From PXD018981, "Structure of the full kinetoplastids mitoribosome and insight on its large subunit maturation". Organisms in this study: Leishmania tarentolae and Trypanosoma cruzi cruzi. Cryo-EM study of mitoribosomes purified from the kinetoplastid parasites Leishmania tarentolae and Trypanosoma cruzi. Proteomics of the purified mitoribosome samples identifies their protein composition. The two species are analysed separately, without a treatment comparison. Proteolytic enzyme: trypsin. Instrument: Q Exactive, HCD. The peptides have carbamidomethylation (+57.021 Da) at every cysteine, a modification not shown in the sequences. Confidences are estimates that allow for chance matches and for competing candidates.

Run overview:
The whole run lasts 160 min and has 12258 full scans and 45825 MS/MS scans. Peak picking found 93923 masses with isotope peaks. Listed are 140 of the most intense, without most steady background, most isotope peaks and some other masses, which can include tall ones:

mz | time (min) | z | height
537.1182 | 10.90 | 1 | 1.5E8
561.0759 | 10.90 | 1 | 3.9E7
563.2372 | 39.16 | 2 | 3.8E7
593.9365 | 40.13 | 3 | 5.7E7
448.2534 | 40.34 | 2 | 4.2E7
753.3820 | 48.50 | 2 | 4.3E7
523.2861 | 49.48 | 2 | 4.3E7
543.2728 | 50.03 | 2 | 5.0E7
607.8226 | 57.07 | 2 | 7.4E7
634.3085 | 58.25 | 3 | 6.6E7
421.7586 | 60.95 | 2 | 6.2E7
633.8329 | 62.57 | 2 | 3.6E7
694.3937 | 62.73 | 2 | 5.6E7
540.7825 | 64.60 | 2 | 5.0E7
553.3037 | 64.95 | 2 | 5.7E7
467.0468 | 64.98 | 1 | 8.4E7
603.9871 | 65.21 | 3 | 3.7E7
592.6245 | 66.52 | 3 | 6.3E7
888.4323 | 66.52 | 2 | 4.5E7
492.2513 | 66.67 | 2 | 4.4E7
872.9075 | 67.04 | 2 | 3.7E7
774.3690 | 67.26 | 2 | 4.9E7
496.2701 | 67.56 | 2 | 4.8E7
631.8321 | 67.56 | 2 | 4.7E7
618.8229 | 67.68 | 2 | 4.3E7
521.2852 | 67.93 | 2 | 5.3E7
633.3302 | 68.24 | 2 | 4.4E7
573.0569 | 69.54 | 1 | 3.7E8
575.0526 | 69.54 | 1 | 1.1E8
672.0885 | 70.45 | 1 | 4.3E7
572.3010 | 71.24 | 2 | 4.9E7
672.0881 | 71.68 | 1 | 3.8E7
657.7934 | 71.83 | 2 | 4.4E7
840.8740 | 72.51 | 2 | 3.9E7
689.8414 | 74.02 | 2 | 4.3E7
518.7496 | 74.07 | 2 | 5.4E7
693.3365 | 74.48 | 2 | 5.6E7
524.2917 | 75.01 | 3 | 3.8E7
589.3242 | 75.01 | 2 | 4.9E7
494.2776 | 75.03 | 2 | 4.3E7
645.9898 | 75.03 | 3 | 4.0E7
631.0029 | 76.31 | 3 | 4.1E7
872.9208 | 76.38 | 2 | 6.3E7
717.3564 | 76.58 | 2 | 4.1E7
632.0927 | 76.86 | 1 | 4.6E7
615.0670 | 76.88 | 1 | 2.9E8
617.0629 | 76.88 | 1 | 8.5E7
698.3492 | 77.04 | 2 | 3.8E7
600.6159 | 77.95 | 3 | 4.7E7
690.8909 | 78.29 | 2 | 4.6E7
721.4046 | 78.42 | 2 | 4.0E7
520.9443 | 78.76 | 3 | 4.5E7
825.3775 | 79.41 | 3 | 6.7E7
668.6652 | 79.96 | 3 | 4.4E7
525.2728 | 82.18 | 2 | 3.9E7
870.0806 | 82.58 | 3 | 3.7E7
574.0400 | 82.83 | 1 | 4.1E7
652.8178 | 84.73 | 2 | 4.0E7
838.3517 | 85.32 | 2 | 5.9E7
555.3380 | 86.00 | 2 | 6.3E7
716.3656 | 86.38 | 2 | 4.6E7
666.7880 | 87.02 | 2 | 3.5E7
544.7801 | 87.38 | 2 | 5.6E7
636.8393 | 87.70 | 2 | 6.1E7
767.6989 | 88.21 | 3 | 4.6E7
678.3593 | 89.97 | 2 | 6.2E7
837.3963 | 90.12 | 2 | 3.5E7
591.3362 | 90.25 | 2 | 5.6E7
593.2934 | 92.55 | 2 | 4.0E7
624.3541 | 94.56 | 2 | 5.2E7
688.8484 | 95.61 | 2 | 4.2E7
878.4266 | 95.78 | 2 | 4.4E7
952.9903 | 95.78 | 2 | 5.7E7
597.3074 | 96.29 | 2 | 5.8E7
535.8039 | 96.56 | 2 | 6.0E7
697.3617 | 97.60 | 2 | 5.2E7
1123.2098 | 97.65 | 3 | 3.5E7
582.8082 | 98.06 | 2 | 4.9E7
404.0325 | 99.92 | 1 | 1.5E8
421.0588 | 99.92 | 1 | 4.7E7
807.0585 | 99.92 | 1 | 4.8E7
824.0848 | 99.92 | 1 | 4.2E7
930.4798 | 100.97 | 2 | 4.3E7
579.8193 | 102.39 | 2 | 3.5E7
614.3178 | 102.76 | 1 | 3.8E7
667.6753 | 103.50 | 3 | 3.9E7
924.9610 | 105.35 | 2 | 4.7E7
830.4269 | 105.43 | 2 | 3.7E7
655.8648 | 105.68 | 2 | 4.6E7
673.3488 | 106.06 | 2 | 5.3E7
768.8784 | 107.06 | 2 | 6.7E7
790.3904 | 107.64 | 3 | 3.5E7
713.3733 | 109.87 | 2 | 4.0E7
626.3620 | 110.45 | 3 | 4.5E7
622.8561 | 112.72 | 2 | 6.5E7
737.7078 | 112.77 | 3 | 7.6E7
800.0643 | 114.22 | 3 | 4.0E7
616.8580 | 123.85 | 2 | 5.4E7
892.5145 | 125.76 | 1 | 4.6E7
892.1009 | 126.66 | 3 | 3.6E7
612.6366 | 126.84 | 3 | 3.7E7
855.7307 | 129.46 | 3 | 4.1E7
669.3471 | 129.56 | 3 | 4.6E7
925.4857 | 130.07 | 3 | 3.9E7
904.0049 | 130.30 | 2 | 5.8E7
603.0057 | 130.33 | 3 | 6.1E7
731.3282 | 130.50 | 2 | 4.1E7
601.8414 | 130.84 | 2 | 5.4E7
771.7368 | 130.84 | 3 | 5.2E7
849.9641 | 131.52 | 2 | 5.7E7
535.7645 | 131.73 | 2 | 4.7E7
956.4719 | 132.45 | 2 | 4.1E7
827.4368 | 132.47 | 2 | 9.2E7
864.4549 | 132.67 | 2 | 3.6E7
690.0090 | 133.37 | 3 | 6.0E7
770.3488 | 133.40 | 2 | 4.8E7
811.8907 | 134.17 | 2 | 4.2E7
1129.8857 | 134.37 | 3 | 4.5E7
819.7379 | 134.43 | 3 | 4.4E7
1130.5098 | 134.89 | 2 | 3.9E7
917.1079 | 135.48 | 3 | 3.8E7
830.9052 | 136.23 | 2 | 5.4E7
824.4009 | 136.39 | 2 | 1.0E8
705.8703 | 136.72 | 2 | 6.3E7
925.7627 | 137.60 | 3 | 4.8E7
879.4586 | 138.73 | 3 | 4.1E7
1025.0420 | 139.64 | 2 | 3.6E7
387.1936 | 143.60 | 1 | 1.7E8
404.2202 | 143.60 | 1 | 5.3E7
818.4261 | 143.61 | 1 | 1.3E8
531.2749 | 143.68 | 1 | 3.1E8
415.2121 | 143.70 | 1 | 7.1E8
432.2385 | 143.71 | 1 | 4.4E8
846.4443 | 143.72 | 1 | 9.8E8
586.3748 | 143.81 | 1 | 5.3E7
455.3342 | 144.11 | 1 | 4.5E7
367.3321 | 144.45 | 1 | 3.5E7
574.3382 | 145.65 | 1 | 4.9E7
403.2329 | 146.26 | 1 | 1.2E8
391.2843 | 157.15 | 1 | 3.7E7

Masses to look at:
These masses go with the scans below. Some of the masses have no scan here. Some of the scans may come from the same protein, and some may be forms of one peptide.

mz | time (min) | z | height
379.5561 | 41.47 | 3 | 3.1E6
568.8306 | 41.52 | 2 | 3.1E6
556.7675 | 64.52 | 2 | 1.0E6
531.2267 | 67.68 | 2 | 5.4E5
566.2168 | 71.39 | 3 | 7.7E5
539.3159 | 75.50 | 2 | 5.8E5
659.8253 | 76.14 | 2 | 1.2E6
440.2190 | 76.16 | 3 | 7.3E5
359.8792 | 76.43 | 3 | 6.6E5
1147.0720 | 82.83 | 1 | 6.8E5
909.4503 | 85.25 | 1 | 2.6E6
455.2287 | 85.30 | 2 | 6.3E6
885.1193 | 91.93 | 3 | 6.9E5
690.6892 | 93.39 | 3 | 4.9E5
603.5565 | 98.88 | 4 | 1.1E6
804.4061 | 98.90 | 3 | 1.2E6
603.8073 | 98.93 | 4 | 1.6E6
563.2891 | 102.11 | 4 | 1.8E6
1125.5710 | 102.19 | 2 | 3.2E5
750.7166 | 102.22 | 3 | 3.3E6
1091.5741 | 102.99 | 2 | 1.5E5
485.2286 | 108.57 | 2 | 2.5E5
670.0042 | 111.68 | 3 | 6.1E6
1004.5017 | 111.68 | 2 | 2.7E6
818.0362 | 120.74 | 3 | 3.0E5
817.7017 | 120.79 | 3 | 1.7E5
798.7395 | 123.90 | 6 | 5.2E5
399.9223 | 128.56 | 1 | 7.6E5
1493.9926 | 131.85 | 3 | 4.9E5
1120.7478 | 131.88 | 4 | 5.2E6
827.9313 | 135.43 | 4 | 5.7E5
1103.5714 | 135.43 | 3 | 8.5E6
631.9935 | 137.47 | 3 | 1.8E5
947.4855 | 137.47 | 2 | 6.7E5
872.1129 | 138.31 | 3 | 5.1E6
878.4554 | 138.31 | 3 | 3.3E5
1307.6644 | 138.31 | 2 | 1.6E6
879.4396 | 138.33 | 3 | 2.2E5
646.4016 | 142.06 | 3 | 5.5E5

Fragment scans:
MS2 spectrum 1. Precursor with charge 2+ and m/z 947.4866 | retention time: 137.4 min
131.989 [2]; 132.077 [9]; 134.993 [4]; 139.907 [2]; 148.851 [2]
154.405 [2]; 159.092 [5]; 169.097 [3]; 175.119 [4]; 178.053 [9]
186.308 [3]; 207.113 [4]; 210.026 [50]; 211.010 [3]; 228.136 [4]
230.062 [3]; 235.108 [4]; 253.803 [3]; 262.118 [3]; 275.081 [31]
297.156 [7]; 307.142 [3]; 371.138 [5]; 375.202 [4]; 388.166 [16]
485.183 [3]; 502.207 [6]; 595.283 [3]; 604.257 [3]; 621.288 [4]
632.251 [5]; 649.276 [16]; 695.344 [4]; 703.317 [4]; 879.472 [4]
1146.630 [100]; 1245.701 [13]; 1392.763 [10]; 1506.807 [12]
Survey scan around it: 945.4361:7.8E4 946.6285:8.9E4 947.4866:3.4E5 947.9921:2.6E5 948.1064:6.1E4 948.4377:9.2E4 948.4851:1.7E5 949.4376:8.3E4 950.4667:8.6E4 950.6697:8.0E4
Annotated peaks:
mz,ion
175.119,y1
228.136,int LN
262.118,int NF
275.081,b2
371.138,b3-NH3
375.202,int LNF
388.166,b3
485.183,b4-NH3
502.207,b4
632.251,b5-NH3
649.276,b5
695.344,y6
879.472,y8
1146.630,y11
1245.701,y12
1392.763,y13
1506.807,y14
Suggested sequence: NCLNFVPGLALFASQSR (0.99)

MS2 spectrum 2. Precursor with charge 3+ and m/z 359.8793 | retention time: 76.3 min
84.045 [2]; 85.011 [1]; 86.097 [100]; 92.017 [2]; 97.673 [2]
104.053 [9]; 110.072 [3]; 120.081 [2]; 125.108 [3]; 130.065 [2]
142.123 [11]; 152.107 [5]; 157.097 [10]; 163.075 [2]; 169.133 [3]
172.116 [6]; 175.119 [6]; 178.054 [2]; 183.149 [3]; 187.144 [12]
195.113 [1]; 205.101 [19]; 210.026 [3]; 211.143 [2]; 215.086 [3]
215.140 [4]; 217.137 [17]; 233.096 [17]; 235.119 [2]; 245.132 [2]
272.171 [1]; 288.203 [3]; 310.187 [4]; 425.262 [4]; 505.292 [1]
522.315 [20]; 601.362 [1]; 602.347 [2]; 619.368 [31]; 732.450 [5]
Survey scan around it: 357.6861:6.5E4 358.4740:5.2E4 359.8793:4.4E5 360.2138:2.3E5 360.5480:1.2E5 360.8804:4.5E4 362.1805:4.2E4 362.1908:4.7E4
Annotated peaks:
mz,ion
86.097,Imm-L/I
104.053,Imm-M
110.072,Imm-H
175.119,y1
183.149,int LP-CO
187.144,a2
195.113,int PP
205.101,int TM-CO
211.143,int LP
215.086,int TM-H2O
215.140,b2
217.137,int ML-CO
233.096,int TM
235.119,int PH
245.132,int ML
288.203,y2
310.187,y5²⁺
425.262,y3
505.292,y4-NH3
522.315,y4
602.347,y5-NH3
619.368,y5
732.450,y6
Suggested sequence: LTMLPPHIR (0.99)

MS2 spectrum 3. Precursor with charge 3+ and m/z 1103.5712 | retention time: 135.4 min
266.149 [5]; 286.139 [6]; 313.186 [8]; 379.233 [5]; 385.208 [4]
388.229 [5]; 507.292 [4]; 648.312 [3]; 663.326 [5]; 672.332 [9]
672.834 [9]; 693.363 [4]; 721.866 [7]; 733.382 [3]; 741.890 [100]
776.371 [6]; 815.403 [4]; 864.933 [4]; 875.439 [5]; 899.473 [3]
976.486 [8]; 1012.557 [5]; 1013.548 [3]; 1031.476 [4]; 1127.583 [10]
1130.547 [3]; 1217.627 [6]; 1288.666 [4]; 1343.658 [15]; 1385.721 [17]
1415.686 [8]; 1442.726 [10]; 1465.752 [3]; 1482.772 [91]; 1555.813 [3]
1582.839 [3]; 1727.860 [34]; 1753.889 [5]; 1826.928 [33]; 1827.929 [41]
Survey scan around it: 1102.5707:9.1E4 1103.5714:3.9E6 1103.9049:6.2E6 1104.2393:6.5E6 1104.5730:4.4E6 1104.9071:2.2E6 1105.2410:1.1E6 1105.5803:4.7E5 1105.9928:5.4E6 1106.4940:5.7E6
Annotated peaks:
mz,ion
266.149,int PPA
286.139,int LGD
313.186,b3
379.233,int PPAL
385.208,int VLGD
388.229,y4
507.292,int PPALQ
648.312,y6
663.326,b12-H2O²⁺
672.332,b12²⁺
672.834,b12²⁺ isotope
693.363,y13²⁺
721.866,b13²⁺
733.382,y14-NH3²⁺
741.890,y14²⁺
776.371,y7
875.439,y8
899.473,b8
976.486,y9
1012.557,b9
1127.583,b10
1217.627,y11
1288.666,y12
1343.658,b12
1385.721,y13
1442.726,b13
1465.752,y14-NH3
1482.772,y14
1555.813,b14
1727.860,b16
1753.889,y17
1826.928,b17
1827.929,b17 isotope
Suggested sequence: AQLPERGFLDSEVLGDVPPALQTVQMEAAAR (0.99)

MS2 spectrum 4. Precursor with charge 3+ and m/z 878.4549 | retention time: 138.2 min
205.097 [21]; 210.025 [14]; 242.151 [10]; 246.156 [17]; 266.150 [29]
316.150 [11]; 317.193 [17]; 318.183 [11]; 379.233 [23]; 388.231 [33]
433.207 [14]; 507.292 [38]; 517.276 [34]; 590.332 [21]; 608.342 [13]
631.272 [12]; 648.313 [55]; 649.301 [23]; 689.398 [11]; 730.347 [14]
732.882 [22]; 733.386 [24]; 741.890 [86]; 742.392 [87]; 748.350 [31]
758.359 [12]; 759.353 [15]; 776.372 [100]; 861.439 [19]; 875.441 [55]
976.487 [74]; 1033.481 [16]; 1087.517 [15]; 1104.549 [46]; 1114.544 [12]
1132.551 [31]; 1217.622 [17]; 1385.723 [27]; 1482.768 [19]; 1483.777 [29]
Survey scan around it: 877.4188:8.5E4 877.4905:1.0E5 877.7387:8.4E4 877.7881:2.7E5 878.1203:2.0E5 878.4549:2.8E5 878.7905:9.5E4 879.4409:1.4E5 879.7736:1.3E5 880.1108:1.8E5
Annotated peaks:
mz,ion
205.097,b2
242.151,int LQ
246.156,y2
316.150,y6-NH3²⁺
317.193,y3
318.183,b3
388.231,y4
433.207,b4
517.276,y5
631.272,b6-H2O
648.313,y6
730.347,b7-H2O
748.350,b7
758.359,y7-H2O
759.353,y7-NH3
776.372,y7
861.439,b8
875.441,y8
976.487,y9
1033.481,b10
1087.517,y10-NH3
1104.549,y10
1114.544,b11-H2O
1132.551,b11
1217.622,y11
1385.723,y13
Suggested sequence: GFLDSEVLGDVP[+15.9949]PALQTVQMEAAAR picked at isotope +3 (0.80) or GFLDSEVLGDVPP[+15.9949]ALQTVQMEAAAR picked at isotope +3 (0.05)

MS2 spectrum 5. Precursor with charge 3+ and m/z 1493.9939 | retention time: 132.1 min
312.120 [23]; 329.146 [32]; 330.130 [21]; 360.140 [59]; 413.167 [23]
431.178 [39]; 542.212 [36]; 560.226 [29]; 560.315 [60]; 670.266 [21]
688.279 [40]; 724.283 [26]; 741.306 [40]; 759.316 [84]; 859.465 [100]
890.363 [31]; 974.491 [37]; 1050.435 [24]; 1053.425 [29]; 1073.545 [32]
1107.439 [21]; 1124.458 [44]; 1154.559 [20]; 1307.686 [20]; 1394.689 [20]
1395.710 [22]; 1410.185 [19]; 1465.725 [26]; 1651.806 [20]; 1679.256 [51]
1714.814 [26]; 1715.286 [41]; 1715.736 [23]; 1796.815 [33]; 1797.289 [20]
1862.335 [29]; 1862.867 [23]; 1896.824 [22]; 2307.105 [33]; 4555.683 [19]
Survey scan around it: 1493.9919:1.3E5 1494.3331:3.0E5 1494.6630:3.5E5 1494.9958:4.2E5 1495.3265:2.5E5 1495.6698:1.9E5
Annotated peaks:
mz,ion
312.120,int EEA-H2O
329.146,int AEQ
330.130,int EEA
360.140,b3
413.167,b4-H2O
431.178,b4
542.212,b5-H2O
560.226,b5
560.315,y5
670.266,b6-H2O
688.279,b6
741.306,b7-H2O
759.316,b7
859.465,y8
890.363,b8
974.491,y9
1053.425,b9
1073.545,y10
1107.439,b10-NH3
1124.458,b10
1394.689,y13
1465.725,y14
1651.806,y16
1896.824,y33²⁺
2307.105,y21
Suggested sequence: TEEAEQAMYAPYYDNPYHPWKDEGEASYAVDAVEGTVQR (0.90)

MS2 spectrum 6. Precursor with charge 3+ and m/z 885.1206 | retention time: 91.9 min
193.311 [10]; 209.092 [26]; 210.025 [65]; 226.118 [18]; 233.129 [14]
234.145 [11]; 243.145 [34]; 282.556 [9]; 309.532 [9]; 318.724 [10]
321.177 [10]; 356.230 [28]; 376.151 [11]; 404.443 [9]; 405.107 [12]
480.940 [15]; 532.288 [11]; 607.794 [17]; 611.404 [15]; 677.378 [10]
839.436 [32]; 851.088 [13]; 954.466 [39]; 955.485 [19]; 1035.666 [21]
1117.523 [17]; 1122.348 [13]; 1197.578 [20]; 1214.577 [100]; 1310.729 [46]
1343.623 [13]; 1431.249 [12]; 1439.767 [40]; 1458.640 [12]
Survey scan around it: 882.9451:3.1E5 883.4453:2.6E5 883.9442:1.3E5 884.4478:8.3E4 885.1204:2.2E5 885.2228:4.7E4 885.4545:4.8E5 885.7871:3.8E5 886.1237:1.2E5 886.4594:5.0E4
Annotated peaks:
mz,ion
226.118,b2-NH3
234.145,y2
243.145,b2
321.177,y3
356.230,b3
376.151,int PYD
405.107,int CDE
607.794,y10²⁺
611.404,b5
839.436,y7
954.466,y8
1035.666,b9
1117.523,y9
1214.577,y10
1310.729,b11
1343.623,y11
1439.767,b12
1458.640,y12
Suggested sequence: NKLVRPTLLCDEPYDFNRTSSK (0.99)

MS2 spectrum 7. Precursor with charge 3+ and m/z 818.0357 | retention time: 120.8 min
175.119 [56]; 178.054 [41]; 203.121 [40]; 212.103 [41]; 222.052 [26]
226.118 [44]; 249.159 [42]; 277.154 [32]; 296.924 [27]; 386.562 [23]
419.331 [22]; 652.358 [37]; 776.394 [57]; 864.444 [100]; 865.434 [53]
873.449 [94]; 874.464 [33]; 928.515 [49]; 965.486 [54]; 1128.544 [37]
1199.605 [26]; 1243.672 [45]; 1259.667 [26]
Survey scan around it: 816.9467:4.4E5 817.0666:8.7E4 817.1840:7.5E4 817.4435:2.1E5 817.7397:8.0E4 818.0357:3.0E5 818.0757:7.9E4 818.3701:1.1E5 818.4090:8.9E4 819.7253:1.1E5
Annotated peaks:
mz,ion
175.119,y1
652.358,y4
864.444,y6
965.486,y7
1128.544,y8
1199.605,y9
Suggested sequence: YGPQEFSDQAEAYTPDYWKR picked at isotope +1 (0.90)

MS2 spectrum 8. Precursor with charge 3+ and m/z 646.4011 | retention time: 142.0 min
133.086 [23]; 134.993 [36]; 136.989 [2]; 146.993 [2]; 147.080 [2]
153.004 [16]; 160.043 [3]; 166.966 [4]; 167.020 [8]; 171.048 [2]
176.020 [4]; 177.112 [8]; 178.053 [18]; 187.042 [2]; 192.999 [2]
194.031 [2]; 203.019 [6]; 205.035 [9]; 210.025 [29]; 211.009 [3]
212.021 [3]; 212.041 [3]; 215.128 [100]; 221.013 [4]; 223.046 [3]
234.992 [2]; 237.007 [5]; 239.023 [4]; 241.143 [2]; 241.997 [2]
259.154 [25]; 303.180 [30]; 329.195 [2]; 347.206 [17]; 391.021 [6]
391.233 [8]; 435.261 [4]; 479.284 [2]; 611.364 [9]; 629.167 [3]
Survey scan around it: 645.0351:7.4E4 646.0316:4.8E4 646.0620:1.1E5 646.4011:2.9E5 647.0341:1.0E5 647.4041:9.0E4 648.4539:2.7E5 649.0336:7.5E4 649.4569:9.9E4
Annotated peaks: nothing assigned
Suggested sequence: no confident match

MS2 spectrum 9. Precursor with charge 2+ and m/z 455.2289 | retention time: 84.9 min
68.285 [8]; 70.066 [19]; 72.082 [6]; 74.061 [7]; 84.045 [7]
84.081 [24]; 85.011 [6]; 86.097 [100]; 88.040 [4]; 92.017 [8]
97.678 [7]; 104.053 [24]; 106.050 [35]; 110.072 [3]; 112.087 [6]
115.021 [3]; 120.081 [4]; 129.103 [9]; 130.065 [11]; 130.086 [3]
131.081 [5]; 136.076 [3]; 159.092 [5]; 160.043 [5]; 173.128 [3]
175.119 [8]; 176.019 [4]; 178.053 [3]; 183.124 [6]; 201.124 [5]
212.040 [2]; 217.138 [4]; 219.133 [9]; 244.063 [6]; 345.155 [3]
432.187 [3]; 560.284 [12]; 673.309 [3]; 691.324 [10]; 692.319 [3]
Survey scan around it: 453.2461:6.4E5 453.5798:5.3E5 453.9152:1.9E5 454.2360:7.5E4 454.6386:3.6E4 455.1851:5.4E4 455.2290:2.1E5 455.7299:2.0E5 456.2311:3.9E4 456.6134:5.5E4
Annotated peaks:
mz,ion
84.081,Imm-K-NH3
86.097,Imm-L/I
88.040,y1-H2O
104.053,Imm-M
106.050,y1
159.092,Imm-W
201.124,y2-H2O
219.133,y2
345.155,int SWA
432.187,int SSWA
560.284,b5
673.309,b6-H2O
691.324,b6
Suggested sequence: KSSWAMLS (0.90)

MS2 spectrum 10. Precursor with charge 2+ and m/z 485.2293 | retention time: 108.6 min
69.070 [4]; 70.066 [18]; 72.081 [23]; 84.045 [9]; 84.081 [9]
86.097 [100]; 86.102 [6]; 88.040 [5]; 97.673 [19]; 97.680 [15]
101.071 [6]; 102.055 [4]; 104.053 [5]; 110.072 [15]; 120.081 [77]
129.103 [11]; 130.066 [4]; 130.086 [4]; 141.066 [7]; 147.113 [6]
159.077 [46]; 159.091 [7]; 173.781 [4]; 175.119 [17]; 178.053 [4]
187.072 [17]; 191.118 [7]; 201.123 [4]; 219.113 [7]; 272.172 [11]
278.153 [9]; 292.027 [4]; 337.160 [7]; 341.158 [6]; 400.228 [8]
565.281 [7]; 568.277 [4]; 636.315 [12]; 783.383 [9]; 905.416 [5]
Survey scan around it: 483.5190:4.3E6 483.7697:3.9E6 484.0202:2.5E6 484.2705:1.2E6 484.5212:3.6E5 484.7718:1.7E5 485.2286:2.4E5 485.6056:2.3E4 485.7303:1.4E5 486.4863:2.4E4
Annotated peaks:
mz,ion
84.081,Imm-K-NH3
88.040,a1
104.053,Imm-M
120.081,Imm-F
129.103,y1-H2O
130.086,y1-NH3
147.113,y1
159.077,a2
159.091,Imm-W
187.072,b2
278.153,y2
565.281,y4
636.315,y5
783.383,y6
Suggested sequence: DAFATWMK (0.99)

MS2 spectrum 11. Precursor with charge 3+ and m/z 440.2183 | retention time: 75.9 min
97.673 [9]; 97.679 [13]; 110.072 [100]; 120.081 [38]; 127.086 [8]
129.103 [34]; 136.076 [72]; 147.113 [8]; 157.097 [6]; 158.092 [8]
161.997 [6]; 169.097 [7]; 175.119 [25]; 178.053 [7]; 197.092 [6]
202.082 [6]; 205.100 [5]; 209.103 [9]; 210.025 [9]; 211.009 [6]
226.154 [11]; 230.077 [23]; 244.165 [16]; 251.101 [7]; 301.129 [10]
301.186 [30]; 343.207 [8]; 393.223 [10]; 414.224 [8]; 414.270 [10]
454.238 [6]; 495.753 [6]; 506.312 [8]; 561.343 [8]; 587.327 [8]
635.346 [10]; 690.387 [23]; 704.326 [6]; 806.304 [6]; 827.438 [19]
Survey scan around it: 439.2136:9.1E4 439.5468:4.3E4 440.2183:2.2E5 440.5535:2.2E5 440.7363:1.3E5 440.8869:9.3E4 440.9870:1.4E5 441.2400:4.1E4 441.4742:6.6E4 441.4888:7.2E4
Annotated peaks:
mz,ion
110.072,Imm-H
120.081,Imm-F
129.103,y1-H2O
136.076,Imm-Y
147.113,y1
197.092,b2-NH3
202.082,int ND-CO
226.154,y2-H2O
230.077,int ND
244.165,y2
301.129,int YH
301.186,y3
414.224,y7²⁺
414.270,y4
495.753,y8²⁺
561.343,y5
690.387,y6
827.438,y7
Suggested sequence: VNDYHEFLGPK (0.99)

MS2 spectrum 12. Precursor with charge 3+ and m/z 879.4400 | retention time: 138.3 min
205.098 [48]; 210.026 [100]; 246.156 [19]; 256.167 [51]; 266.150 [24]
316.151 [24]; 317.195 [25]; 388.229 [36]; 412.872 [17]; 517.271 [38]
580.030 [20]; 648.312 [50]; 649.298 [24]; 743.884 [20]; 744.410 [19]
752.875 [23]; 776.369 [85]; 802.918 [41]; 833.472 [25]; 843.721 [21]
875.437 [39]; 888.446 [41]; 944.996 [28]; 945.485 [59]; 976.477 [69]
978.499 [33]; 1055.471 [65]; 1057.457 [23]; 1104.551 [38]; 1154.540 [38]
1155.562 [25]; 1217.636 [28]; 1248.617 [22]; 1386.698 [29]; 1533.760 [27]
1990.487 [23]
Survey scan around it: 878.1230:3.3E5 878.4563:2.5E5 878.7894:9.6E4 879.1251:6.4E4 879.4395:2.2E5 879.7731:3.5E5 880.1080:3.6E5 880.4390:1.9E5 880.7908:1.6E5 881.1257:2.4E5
Against scan 3, this peptide measures about 672.39 Da lighter. Shared peaks include that scan's y4, y6, y7, y8, y9 and y11. Shifted by that mass: that scan's b16 to 1055.471 (b10 here), b17 to 1154.540 (b11 here).
Annotated peaks:
mz,ion
205.098,b2
246.156,y2
266.150,int PPA
316.151,y6-NH3²⁺
317.195,y3
388.229,y4
517.271,y5
648.312,y6
776.369,y7
875.437,y8
888.446,y17²⁺
944.996,y18²⁺
976.477,y9
1055.471,b10
1104.551,y10
1154.540,b11
1217.636,y11
Suggested sequence: GFLDSEVLGDVPPALQTVQMEAAAR plus a sodium ion in place of a proton (+21.982 Da), site not determined (0.90)

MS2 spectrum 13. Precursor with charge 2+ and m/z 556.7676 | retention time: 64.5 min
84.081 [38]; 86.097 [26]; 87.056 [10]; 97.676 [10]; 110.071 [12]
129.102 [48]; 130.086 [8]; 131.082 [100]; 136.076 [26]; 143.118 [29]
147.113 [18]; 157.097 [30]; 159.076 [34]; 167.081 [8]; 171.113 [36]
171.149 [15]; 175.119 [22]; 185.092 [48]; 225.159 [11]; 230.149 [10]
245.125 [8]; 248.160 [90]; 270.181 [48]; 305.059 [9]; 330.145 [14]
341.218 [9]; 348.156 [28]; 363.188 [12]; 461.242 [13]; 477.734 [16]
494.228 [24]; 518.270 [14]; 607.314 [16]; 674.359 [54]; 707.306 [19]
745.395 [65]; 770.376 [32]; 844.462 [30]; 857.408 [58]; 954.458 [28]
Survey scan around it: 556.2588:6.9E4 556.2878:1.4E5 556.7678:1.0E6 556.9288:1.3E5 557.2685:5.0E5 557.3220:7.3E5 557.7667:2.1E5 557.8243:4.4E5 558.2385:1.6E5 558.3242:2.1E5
Annotated peaks:
mz,ion
84.081,Imm-K-NH3
86.097,Imm-L/I
129.102,y1-H2O
130.086,y1-NH3
131.082,a2
136.076,Imm-Y
147.113,y1
157.097,int PS-CO
159.076,b2
167.081,int PS-H2O
185.092,int PS
230.149,y2-H2O
248.160,y2
330.145,int PSY-H2O
348.156,int PSY
363.188,y3
461.242,int PSYI
477.734,y8²⁺
494.228,y4
607.314,y5
707.306,int PSYIMD
770.376,y6
857.408,y7
954.458,y8
Suggested sequence: SAPSYIMDTK (0.99)
Probably mixed in: GIVVAGVTNGAR (2+, m/z 557.32): b2 171.113, y1 175.119, b3 270.181, y5 518.270, y7 674.359, y8 745.395, y9 844.462

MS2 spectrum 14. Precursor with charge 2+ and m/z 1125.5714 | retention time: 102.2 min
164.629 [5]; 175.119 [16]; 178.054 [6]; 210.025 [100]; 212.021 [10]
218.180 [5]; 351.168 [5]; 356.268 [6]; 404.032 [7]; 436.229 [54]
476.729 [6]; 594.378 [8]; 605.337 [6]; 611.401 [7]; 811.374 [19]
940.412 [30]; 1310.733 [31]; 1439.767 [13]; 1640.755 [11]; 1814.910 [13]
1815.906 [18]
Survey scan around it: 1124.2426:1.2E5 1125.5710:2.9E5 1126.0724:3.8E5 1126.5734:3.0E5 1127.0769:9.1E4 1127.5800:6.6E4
Relative to scan 6, the neutral mass is about 403.21 Da lighter. Shared peaks include scan 6's b5, b11 and b12. Moved by the same mass: that scan's y7 to 436.229 (y3 here), y10 to 811.374 (y6 here), y11 to 940.412 (y7 here).
Annotated peaks:
mz,ion
175.119,y1
436.229,y3
594.378,b5-NH3
611.401,b5
811.374,y6
940.412,y7
1310.733,b11
1439.767,b12
1814.910,b15
1815.906,b15 isotope
Suggested sequence: NKLVRPTLLCDEPYDFNR (0.90)

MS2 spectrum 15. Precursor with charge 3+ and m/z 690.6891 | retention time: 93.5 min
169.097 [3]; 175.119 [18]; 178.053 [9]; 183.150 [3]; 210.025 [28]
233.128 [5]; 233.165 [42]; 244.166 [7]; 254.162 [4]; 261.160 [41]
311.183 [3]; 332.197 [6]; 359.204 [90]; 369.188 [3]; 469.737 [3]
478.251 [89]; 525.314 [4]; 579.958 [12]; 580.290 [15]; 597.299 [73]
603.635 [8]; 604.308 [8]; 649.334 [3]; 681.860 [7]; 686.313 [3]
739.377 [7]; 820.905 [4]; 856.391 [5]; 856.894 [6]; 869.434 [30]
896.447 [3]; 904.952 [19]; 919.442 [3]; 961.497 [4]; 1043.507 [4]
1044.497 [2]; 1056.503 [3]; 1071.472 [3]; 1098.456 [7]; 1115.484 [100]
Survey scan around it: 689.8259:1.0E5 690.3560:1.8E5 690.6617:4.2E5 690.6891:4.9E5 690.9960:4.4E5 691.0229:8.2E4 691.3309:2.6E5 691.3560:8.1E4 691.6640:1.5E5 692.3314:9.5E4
Annotated peaks:
mz,ion
175.119,y1
233.165,a2
261.160,b2
332.197,b3
579.958,y14³⁺
580.290,y14³⁺ isotope
603.635,y15³⁺
649.334,y5
681.860,y11²⁺
739.377,y12²⁺
820.905,y13²⁺
869.434,y14²⁺
896.447,y15-NH3²⁺
904.952,y15²⁺
961.497,y16²⁺
Suggested sequence: FLAPYDKNLSRDEIMTR picked at isotope +1 (0.99)

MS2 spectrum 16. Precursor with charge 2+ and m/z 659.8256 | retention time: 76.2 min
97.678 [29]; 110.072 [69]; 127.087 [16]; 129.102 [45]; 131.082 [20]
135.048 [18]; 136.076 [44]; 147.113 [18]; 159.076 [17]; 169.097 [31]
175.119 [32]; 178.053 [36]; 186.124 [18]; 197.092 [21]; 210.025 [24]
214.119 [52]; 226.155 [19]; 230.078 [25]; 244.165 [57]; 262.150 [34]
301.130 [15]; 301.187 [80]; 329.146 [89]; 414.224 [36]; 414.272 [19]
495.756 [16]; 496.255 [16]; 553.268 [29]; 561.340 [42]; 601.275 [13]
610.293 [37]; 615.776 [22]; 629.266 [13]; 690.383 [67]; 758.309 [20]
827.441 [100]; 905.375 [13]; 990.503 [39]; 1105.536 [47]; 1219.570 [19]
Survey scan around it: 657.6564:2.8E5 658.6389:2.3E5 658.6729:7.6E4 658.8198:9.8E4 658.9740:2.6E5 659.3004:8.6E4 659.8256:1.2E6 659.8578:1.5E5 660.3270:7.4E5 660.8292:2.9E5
Same neutral mass as scan 11, at another charge and at about the same time. Shared peaks include scan 11's y2, y3, y4, y5, y6, y7, y7²⁺ and y8²⁺.
Annotated peaks:
mz,ion
110.072,Imm-H
129.102,y1-H2O
136.076,Imm-Y
147.113,y1
186.124,a2
197.092,b2-NH3
214.119,b2
226.155,y2-H2O
230.078,int ND
244.165,y2
301.130,int YH
301.187,y3
329.146,b3
414.224,y7²⁺
414.272,y4
495.756,y8²⁺
496.255,y8²⁺ isotope
553.268,y9²⁺
561.340,y5
601.275,a5
610.293,y10²⁺
629.266,b5
690.383,y6
758.309,b6
827.441,y7
905.375,b7
990.503,y8
1105.536,y9
1219.570,y10
Suggested sequence: VNDYHEFLGPK (0.99)

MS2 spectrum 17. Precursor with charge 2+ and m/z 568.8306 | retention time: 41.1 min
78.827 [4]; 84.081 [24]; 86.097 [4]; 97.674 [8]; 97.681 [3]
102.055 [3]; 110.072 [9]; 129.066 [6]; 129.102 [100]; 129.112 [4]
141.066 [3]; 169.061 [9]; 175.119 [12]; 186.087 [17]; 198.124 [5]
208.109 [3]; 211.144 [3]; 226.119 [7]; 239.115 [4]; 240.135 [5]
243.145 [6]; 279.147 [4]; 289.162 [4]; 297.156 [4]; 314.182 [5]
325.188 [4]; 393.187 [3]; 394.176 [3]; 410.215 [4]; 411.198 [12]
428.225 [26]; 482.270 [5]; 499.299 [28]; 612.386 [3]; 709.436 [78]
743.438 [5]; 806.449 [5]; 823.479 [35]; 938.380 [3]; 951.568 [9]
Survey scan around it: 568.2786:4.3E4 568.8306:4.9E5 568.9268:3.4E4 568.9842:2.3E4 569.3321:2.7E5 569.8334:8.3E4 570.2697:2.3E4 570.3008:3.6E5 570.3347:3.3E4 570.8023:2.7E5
Annotated peaks:
mz,ion
84.081,Imm-K-NH3
86.097,Imm-L/I
129.112,Imm-R
169.061,b2-NH3
175.119,y1
186.087,b2
211.144,int PI
243.145,int KN
289.162,y2
297.156,b3-NH3
314.182,b3
325.188,int NPI
410.215,b4-H2O
411.198,b4-NH3
428.225,b4
482.270,y4-NH3
499.299,y4
612.386,y5
709.436,y6
806.449,y7-NH3
823.479,y7
951.568,y8
Suggested sequence: GQKNPIPINR (0.99)

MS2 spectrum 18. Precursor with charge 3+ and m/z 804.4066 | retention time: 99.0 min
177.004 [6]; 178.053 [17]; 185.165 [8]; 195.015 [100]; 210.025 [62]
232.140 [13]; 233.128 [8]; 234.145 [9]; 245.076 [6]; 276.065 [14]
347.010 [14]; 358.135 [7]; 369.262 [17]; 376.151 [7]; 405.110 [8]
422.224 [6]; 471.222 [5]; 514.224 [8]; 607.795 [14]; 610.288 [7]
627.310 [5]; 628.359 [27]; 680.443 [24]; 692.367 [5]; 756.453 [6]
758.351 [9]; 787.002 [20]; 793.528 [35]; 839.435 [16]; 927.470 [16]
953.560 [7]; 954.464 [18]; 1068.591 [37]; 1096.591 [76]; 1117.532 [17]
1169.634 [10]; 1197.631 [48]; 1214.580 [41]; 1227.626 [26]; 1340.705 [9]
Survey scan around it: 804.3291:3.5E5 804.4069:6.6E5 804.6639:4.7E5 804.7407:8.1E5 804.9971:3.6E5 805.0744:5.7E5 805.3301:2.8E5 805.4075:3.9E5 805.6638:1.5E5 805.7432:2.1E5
Relative to scan 6, this peptide measures about 242.14 Da lighter. The peaks in common include scan 6's y2, y7, y8, y9, y10 and y10²⁺. Shifted by that mass: that scan's b5 to 369.262 (b3 here), b9 to 793.528 (b7 here), b11 to 1068.591 (b9 here), b12 to 1197.631 (b10 here).
Annotated peaks:
mz,ion
185.165,a2
234.145,y2
369.262,b3
376.151,int PYD
405.110,int CDE
422.224,y4
607.795,y10²⁺
680.443,b6
692.367,y6
793.528,b7
839.435,y7
953.560,b8
954.464,y8
1068.591,b9
1117.532,y9
1169.634,a10
1197.631,b10
1214.580,y10
Suggested sequence: LVRPTLLCDEPYDFNRTSSK (0.99)

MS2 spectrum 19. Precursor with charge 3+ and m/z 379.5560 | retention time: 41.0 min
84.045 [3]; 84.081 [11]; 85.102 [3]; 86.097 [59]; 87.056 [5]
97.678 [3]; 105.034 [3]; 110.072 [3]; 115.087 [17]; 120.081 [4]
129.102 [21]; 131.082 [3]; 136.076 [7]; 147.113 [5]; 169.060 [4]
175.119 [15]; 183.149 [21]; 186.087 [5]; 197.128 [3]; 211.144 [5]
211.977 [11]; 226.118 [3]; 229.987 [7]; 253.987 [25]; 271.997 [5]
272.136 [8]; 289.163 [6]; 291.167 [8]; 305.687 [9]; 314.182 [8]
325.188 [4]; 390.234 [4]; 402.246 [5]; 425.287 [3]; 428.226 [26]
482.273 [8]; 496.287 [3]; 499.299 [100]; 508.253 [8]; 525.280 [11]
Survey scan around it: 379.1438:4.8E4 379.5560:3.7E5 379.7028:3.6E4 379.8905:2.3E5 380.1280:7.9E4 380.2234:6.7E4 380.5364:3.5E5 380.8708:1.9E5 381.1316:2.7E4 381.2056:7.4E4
The same neutral mass as scan 17, at another charge and at about the same time. Shared peaks include scan 17's b2, b3, b4, y1, y2 and y4.
Annotated peaks:
mz,ion
84.045,Imm-Q-NH3
84.081,Imm-K-NH3
86.097,Imm-L/I
87.056,Imm-N
169.060,b2-NH3
175.119,y1
183.149,int PI-CO
186.087,b2
211.144,int PI
272.136,y2-NH3
289.163,y2
314.182,b3
325.188,int NPI
402.246,y3
428.226,b4
482.273,y4-NH3
499.299,y4
508.253,b5-NH3
525.280,b5
Suggested sequence: GQKNPIPINR (0.99)

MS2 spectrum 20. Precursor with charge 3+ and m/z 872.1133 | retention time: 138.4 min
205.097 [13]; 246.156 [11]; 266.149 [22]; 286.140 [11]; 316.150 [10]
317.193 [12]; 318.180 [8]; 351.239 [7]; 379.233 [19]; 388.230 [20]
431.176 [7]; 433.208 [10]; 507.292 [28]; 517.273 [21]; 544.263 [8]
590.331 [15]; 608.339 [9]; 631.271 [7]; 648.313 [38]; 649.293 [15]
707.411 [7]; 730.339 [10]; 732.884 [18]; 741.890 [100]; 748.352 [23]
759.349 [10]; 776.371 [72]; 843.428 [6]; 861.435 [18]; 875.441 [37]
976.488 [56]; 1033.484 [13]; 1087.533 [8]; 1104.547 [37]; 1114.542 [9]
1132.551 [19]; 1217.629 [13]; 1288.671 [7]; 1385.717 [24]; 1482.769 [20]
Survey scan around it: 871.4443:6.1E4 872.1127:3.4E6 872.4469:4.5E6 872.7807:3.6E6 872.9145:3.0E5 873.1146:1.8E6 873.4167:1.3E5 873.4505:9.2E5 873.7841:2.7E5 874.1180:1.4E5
Compared with scan 12, this peptide measures about 21.98 Da lighter. Recurring here: scan 12's y4, y5, y6, y7, y8, y9, y10 and y11. Shifted by that mass: scan 12's b10 to 1033.484, b11 to 1132.551.
Annotated peaks:
mz,ion
205.097,b2
246.156,y2
266.149,int PPA
286.140,int LGD
316.150,y6-NH3²⁺
317.193,y3
318.180,b3
379.233,int PPAL
388.230,y4
431.176,int DSEV
433.208,b4
507.292,int PPALQ
517.273,y5
544.263,y10-NH3²⁺
608.339,int PPALQT
631.271,b6-H2O
648.313,y6
730.339,b7-H2O
732.884,y14-H2O²⁺
741.890,y14²⁺
748.352,b7
759.349,y7-NH3
776.371,y7
843.428,b8-H2O
861.435,b8
875.441,y8
976.488,y9
1033.484,b10
1104.547,y10
1114.542,b11-H2O
1132.551,b11
1217.629,y11
1288.671,y12
1385.717,y13
1482.769,y14
Suggested sequence: GFLDSEVLGDVPPALQTVQMEAAAR (0.99)

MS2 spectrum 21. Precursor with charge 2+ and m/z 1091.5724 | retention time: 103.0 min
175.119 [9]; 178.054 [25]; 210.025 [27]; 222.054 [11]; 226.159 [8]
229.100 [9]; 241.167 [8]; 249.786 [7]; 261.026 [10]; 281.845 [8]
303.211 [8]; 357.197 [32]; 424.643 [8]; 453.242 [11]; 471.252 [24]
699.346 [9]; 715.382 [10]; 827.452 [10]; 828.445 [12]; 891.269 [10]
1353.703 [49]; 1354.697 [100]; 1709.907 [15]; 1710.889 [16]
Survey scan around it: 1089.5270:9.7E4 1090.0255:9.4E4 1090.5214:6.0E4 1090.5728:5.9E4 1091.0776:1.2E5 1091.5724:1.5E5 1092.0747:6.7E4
Annotated peaks: nothing assigned
Suggested sequence: unknown

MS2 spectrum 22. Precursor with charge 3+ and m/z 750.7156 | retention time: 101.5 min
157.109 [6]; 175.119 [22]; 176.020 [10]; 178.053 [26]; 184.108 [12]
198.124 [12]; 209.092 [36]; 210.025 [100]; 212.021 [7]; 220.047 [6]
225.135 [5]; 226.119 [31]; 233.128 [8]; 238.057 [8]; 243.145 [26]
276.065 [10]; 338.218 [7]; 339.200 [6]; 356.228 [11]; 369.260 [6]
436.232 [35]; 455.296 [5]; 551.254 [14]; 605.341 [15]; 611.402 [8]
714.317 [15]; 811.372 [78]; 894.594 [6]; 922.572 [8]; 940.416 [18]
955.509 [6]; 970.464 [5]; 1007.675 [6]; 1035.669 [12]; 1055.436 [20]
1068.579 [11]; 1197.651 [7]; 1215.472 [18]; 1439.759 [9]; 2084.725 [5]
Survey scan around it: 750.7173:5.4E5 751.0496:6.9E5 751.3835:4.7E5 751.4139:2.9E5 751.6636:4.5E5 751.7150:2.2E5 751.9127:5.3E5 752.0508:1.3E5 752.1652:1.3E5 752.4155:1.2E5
The same neutral mass as scan 14, in a different charge state. Shared peaks include that scan's b5, b12, y1, y3, y6 and y7.
Annotated peaks:
mz,ion
157.109,y1-H2O
175.119,y1
225.135,b2-H2O
226.119,b2-NH3
243.145,b2
276.065,int CD
338.218,b3-H2O
339.200,b3-NH3
356.228,b3
369.260,int LVR
436.232,y3
455.296,b4
551.254,y4
611.402,b5
714.317,y5
811.372,y6
922.572,b8
940.416,y7
1007.675,a9
1035.669,b9
1055.436,y8
1215.472,y9
1439.759,b12
Suggested sequence: NKLVRPTLLCDEPYDFNR (0.99)

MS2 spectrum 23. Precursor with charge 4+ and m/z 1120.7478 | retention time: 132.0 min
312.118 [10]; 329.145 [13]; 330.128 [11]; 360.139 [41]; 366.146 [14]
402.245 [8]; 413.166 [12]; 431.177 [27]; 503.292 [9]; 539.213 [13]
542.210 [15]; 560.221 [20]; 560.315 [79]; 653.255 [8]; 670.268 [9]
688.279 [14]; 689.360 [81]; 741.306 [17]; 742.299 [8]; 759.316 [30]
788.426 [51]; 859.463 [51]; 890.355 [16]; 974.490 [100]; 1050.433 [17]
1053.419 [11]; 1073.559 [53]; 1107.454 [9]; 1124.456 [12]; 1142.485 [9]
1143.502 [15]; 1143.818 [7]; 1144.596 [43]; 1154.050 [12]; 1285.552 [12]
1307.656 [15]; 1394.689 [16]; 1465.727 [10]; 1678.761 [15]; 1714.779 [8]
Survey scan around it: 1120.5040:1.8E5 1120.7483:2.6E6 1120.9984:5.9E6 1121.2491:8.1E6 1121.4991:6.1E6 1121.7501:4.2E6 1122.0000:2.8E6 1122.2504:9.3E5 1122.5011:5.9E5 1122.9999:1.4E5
The same neutral mass as scan 5, at another charge and at about the same time. Shared peaks include that scan's b9, b10, y5, y8, y9, y10, y13 and y14.
Annotated peaks:
mz,ion
312.118,int EEA-H2O
329.145,int AEQ
330.128,int EEA
360.139,b3
366.146,int AMY
402.245,y3
413.166,b4-H2O
431.177,b4
503.292,y4
539.213,int PYYD
542.210,b5-H2O
560.221,b5
560.315,y5
653.255,int PYYDN
670.268,b6-H2O
688.279,b6
689.360,y6
741.306,b7-H2O
759.316,b7
788.426,y7
859.463,y8
890.355,b8
974.490,y9
1053.419,b9
1073.559,y10
1124.456,b10
1144.596,y11
1154.050,y21²⁺
1307.656,y12
1394.689,y13
1465.727,y14
1678.761,y29²⁺
Suggested sequence: TEEAEQAMYAPYYDNPYHPWKDEGEASYAVDAVEGTVQR (0.99)

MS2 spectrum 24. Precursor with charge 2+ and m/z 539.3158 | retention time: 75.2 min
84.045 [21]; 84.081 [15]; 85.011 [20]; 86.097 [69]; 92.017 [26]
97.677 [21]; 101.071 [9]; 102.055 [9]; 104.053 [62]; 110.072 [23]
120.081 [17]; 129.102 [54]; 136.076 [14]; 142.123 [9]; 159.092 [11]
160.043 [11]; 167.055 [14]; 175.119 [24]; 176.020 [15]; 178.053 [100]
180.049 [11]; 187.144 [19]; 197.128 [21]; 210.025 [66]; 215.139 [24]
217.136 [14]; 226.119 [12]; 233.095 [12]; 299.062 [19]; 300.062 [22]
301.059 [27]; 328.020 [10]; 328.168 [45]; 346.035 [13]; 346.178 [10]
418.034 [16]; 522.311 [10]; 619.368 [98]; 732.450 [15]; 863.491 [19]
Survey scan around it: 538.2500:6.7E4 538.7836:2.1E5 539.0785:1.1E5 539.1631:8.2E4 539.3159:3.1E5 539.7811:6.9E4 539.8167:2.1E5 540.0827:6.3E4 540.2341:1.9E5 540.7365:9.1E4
Same neutral mass as scan 2, at another charge. Shared peaks include scan 2's b2, y1, y4, y5 and y6.
Annotated peaks:
mz,ion
86.097,Imm-L/I
104.053,Imm-M
110.072,Imm-H
175.119,y1
187.144,a2
197.128,b2-H2O
215.139,b2
233.095,int TM
328.168,b3-H2O
346.178,b3
522.311,y4
619.368,y5
732.450,y6
863.491,y7
Suggested sequence: LTMLPPHIR (0.99)

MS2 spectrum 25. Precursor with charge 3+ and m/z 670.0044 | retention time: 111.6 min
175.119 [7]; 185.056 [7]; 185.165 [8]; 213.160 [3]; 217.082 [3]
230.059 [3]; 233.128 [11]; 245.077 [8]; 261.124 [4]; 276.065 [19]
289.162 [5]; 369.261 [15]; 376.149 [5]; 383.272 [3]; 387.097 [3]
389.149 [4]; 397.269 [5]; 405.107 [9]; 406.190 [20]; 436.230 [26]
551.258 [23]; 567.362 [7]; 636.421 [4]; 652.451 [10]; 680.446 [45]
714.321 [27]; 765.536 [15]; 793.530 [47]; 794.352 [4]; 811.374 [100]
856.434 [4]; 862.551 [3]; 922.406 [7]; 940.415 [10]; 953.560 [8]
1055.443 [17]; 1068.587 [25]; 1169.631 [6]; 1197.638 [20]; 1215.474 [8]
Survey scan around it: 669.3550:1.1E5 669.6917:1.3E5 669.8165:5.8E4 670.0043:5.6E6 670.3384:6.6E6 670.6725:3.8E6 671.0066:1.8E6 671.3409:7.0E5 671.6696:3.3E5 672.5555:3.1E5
Compared with scan 22, the neutral mass is about 242.13 Da lighter. The peaks in common include scan 22's y1, y3, y4, y5, y6, y7, y8 and y9. Shifted by that mass: scan 22's b4 to 213.160 (b2 here), b5 to 369.261 (b3 here), b8 to 680.446 (b6 here), b9 to 793.530 (b7 here), b12 to 1197.638 (b10 here).
Annotated peaks:
mz,ion
175.119,y1
185.165,a2
213.160,b2
217.082,int DE-CO
233.128,int PY-CO
245.077,int DE
261.124,int PY
276.065,int CD
289.162,y2
369.261,b3
376.149,int PYD
387.097,int CDE-H2O
389.149,int LCD
397.269,b7²⁺
405.107,int CDE
406.190,y6²⁺
436.230,y3
551.258,y4
567.362,b5
652.451,a6
680.446,b6
714.321,y5
765.536,a7
793.530,b7
794.352,y6-NH3
811.374,y6
922.406,y7-H2O
940.415,y7
953.560,b8
1055.443,y8
1068.587,b9
1169.631,a10
1197.638,b10
1215.474,y9
Suggested sequence: LVRPTLLCDEPYDFNR (0.99)

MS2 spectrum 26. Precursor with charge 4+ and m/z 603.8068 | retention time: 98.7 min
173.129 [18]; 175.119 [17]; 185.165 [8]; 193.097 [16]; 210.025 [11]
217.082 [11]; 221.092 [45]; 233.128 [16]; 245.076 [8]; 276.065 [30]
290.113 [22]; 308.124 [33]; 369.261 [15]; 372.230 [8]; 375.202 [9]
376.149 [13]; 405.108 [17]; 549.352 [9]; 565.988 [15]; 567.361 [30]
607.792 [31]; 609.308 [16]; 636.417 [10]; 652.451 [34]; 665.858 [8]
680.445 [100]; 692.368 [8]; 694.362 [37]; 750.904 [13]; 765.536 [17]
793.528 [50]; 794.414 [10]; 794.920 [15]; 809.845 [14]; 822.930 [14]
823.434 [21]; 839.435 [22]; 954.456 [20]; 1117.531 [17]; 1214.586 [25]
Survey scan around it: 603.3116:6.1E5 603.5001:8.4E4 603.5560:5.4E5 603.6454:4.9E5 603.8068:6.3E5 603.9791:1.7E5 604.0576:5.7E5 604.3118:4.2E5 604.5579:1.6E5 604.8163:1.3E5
Annotated peaks:
mz,ion
185.165,a2
217.082,int DE-CO
245.076,int DE
276.065,int CD
369.261,b3
376.149,int PYD
405.108,int CDE
549.352,b5-H2O
567.361,b5
607.792,y10²⁺
652.451,a6
680.445,b6
692.368,y6
765.536,a7
793.528,b7
809.845,y13²⁺
839.435,y7
954.456,y8
1117.531,y9
1214.586,y10
Suggested sequence: LVRPTLLCDEPYDFNRTSSK picked at isotope +1 (0.90)

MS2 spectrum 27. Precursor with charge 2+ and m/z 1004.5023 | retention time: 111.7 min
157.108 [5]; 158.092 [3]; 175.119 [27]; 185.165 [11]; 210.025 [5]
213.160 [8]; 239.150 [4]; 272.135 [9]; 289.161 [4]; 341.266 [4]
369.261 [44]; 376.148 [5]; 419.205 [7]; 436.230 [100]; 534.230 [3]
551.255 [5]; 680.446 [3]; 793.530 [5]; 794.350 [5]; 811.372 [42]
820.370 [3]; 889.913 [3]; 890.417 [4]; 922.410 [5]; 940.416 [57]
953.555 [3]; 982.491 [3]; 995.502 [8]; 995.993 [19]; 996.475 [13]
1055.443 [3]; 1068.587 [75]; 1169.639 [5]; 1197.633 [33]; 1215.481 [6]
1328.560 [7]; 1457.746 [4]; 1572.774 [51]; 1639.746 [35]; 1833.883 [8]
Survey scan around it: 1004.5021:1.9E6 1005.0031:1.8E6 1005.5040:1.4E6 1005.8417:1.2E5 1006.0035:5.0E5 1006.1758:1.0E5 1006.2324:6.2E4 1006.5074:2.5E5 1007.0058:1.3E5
Same neutral mass as scan 25, at another charge and at about the same time. The peaks in common include scan 25's y1, y2, y3, y4, y6, y7, y8 and y9.
Annotated peaks:
mz,ion
157.108,y1-H2O
158.092,y1-NH3
175.119,y1
185.165,a2
213.160,b2
272.135,y2-NH3
289.161,y2
341.266,a3
369.261,b3
376.148,int PYD
419.205,y3-NH3
436.230,y3
534.230,y4-NH3
551.255,y4
680.446,b6
793.530,b7
794.350,y6-NH3
811.372,y6
820.370,y13²⁺
889.913,y14-NH3²⁺
890.417,y14-NH3²⁺ isotope
922.410,y7-H2O
940.416,y7
953.555,b8
995.502,p-H2O²⁺
995.993,p-NH3²⁺
1055.443,y8
1068.587,b9
1169.639,a10
1197.633,b10
1215.481,y9
1328.560,y10
1457.746,b12
1572.774,b13
1639.746,y13
1833.883,b15
Suggested sequence: LVRPTLLCDEPYDFNR (0.99)

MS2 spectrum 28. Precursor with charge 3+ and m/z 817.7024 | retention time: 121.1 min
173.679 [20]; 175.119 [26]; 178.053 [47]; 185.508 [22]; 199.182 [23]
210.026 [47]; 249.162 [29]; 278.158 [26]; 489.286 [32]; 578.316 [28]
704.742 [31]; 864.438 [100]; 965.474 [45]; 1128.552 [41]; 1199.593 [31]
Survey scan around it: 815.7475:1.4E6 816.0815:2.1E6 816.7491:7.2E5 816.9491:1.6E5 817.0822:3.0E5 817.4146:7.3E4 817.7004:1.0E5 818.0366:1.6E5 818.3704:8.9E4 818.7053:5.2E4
Annotated peaks:
mz,ion
175.119,y1
489.286,y3
864.438,y6
965.474,y7
1128.552,y8
1199.593,y9
Suggested sequence: YGPQEFSDQAEAYTPDYWKR (0.90)

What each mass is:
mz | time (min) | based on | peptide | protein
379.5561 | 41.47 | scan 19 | GQKNPIPINR | Large ribosomal subunit protein uL4m (A0A640KBE3)
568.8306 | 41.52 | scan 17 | GQKNPIPINR | Large ribosomal subunit protein uL4m (A0A640KBE3)
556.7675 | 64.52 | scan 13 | SAPSYIMDTK | Letm1 RBD domain-containing protein (A0A640KLU7)
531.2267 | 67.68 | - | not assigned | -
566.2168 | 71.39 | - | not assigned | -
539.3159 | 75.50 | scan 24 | LTMLPPHIR | Large ribosomal subunit protein uL4m (A0A640KBE3)
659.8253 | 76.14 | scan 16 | VNDYHEFLGPK | Letm1 RBD domain-containing protein (A0A640KLU7)
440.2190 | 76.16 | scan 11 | VNDYHEFLGPK | Letm1 RBD domain-containing protein (A0A640KLU7)
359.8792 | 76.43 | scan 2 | LTMLPPHIR | Large ribosomal subunit protein uL4m (A0A640KBE3)
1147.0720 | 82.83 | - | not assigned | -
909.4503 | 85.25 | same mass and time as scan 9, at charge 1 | KSSWAMLS | Large ribosomal subunit protein uL4m (A0A640KBE3)
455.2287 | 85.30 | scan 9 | KSSWAMLS | Large ribosomal subunit protein uL4m (A0A640KBE3)
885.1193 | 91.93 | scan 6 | NKLVRPTLLCDEPYDFNRTSSK | Large ribosomal subunit protein uL4m (A0A640KBE3)
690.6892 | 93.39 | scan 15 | FLAPYDKNLSRDEIMTR picked at isotope +1 | Letm1 RBD domain-containing protein (A0A640KLU7)
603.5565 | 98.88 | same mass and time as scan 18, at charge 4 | LVRPTLLCDEPYDFNRTSSK | Large ribosomal subunit protein uL4m (A0A640KBE3)
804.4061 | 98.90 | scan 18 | LVRPTLLCDEPYDFNRTSSK | Large ribosomal subunit protein uL4m (A0A640KBE3)
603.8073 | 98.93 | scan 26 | LVRPTLLCDEPYDFNRTSSK picked at isotope +1 | Large ribosomal subunit protein uL4m (A0A640KBE3)
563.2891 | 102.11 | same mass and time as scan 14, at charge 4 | NKLVRPTLLCDEPYDFNR | Large ribosomal subunit protein uL4m (A0A640KBE3)
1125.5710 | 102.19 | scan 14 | NKLVRPTLLCDEPYDFNR | Large ribosomal subunit protein uL4m (A0A640KBE3)
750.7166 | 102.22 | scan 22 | NKLVRPTLLCDEPYDFNR | Large ribosomal subunit protein uL4m (A0A640KBE3)
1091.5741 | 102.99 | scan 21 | not assigned | -
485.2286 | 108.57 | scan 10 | DAFATWMK | Letm1 RBD domain-containing protein (A0A640KLU7)
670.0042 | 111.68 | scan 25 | LVRPTLLCDEPYDFNR | Large ribosomal subunit protein uL4m (A0A640KBE3)
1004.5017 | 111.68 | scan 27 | LVRPTLLCDEPYDFNR | Large ribosomal subunit protein uL4m (A0A640KBE3)
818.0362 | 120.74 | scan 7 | YGPQEFSDQAEAYTPDYWKR picked at isotope +1 | Letm1 RBD domain-containing protein (A0A640KLU7)
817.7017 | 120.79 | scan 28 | YGPQEFSDQAEAYTPDYWKR | Letm1 RBD domain-containing protein (A0A640KLU7)
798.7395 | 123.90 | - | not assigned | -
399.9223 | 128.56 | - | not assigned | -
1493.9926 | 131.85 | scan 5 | TEEAEQAMYAPYYDNPYHPWKDEGEASYAVDAVEGTVQR | Large ribosomal subunit protein uL4m (A0A640KBE3)
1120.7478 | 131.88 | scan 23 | TEEAEQAMYAPYYDNPYHPWKDEGEASYAVDAVEGTVQR | Large ribosomal subunit protein uL4m (A0A640KBE3)
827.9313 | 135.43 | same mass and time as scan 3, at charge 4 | AQLPERGFLDSEVLGDVPPALQTVQMEAAAR | Large ribosomal subunit protein uL4m (A0A640KBE3)
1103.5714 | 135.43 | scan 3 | AQLPERGFLDSEVLGDVPPALQTVQMEAAAR | Large ribosomal subunit protein uL4m (A0A640KBE3)
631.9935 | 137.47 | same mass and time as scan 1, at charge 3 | NCLNFVPGLALFASQSR | Letm1 RBD domain-containing protein (A0A640KLU7)
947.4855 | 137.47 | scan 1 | NCLNFVPGLALFASQSR | Letm1 RBD domain-containing protein (A0A640KLU7)
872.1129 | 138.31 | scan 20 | GFLDSEVLGDVPPALQTVQMEAAAR | Large ribosomal subunit protein uL4m (A0A640KBE3)
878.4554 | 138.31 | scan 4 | GFLDSEVLGDVP[+15.9949]PALQTVQMEAAAR picked at isotope +3 (site uncertain) | Large ribosomal subunit protein uL4m (A0A640KBE3)
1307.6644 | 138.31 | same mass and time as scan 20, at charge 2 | GFLDSEVLGDVPPALQTVQMEAAAR | Large ribosomal subunit protein uL4m (A0A640KBE3)
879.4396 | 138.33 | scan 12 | GFLDSEVLGDVPPALQTVQMEAAAR with a sodium ion in place of a proton (+21.982 Da) (unlocalised) | Large ribosomal subunit protein uL4m (A0A640KBE3)
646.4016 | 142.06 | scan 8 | not assigned | -

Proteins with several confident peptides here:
- Scans 1, 7, 10, 11, 13, 15, 16 and 28: 6 peptides of Letm1 RBD domain-containing protein (LtaPh_2117900, A0A640KLU7). These scans cover residues 11-35, 43-62, 151-160 and 275-302 of its 398 residues.
- Scans 2, 3, 4, 5, 6, 9, 12, 14, 17, 18, 19, 20, 22, 23, 24, 25, 26 and 27: 10 peptides of Large ribosomal subunit protein uL4m (LtaPh_1112600, A0A640KBE3). These scans cover residues 298-319, 327-336, 367-445 and 451-458 of its 458 residues.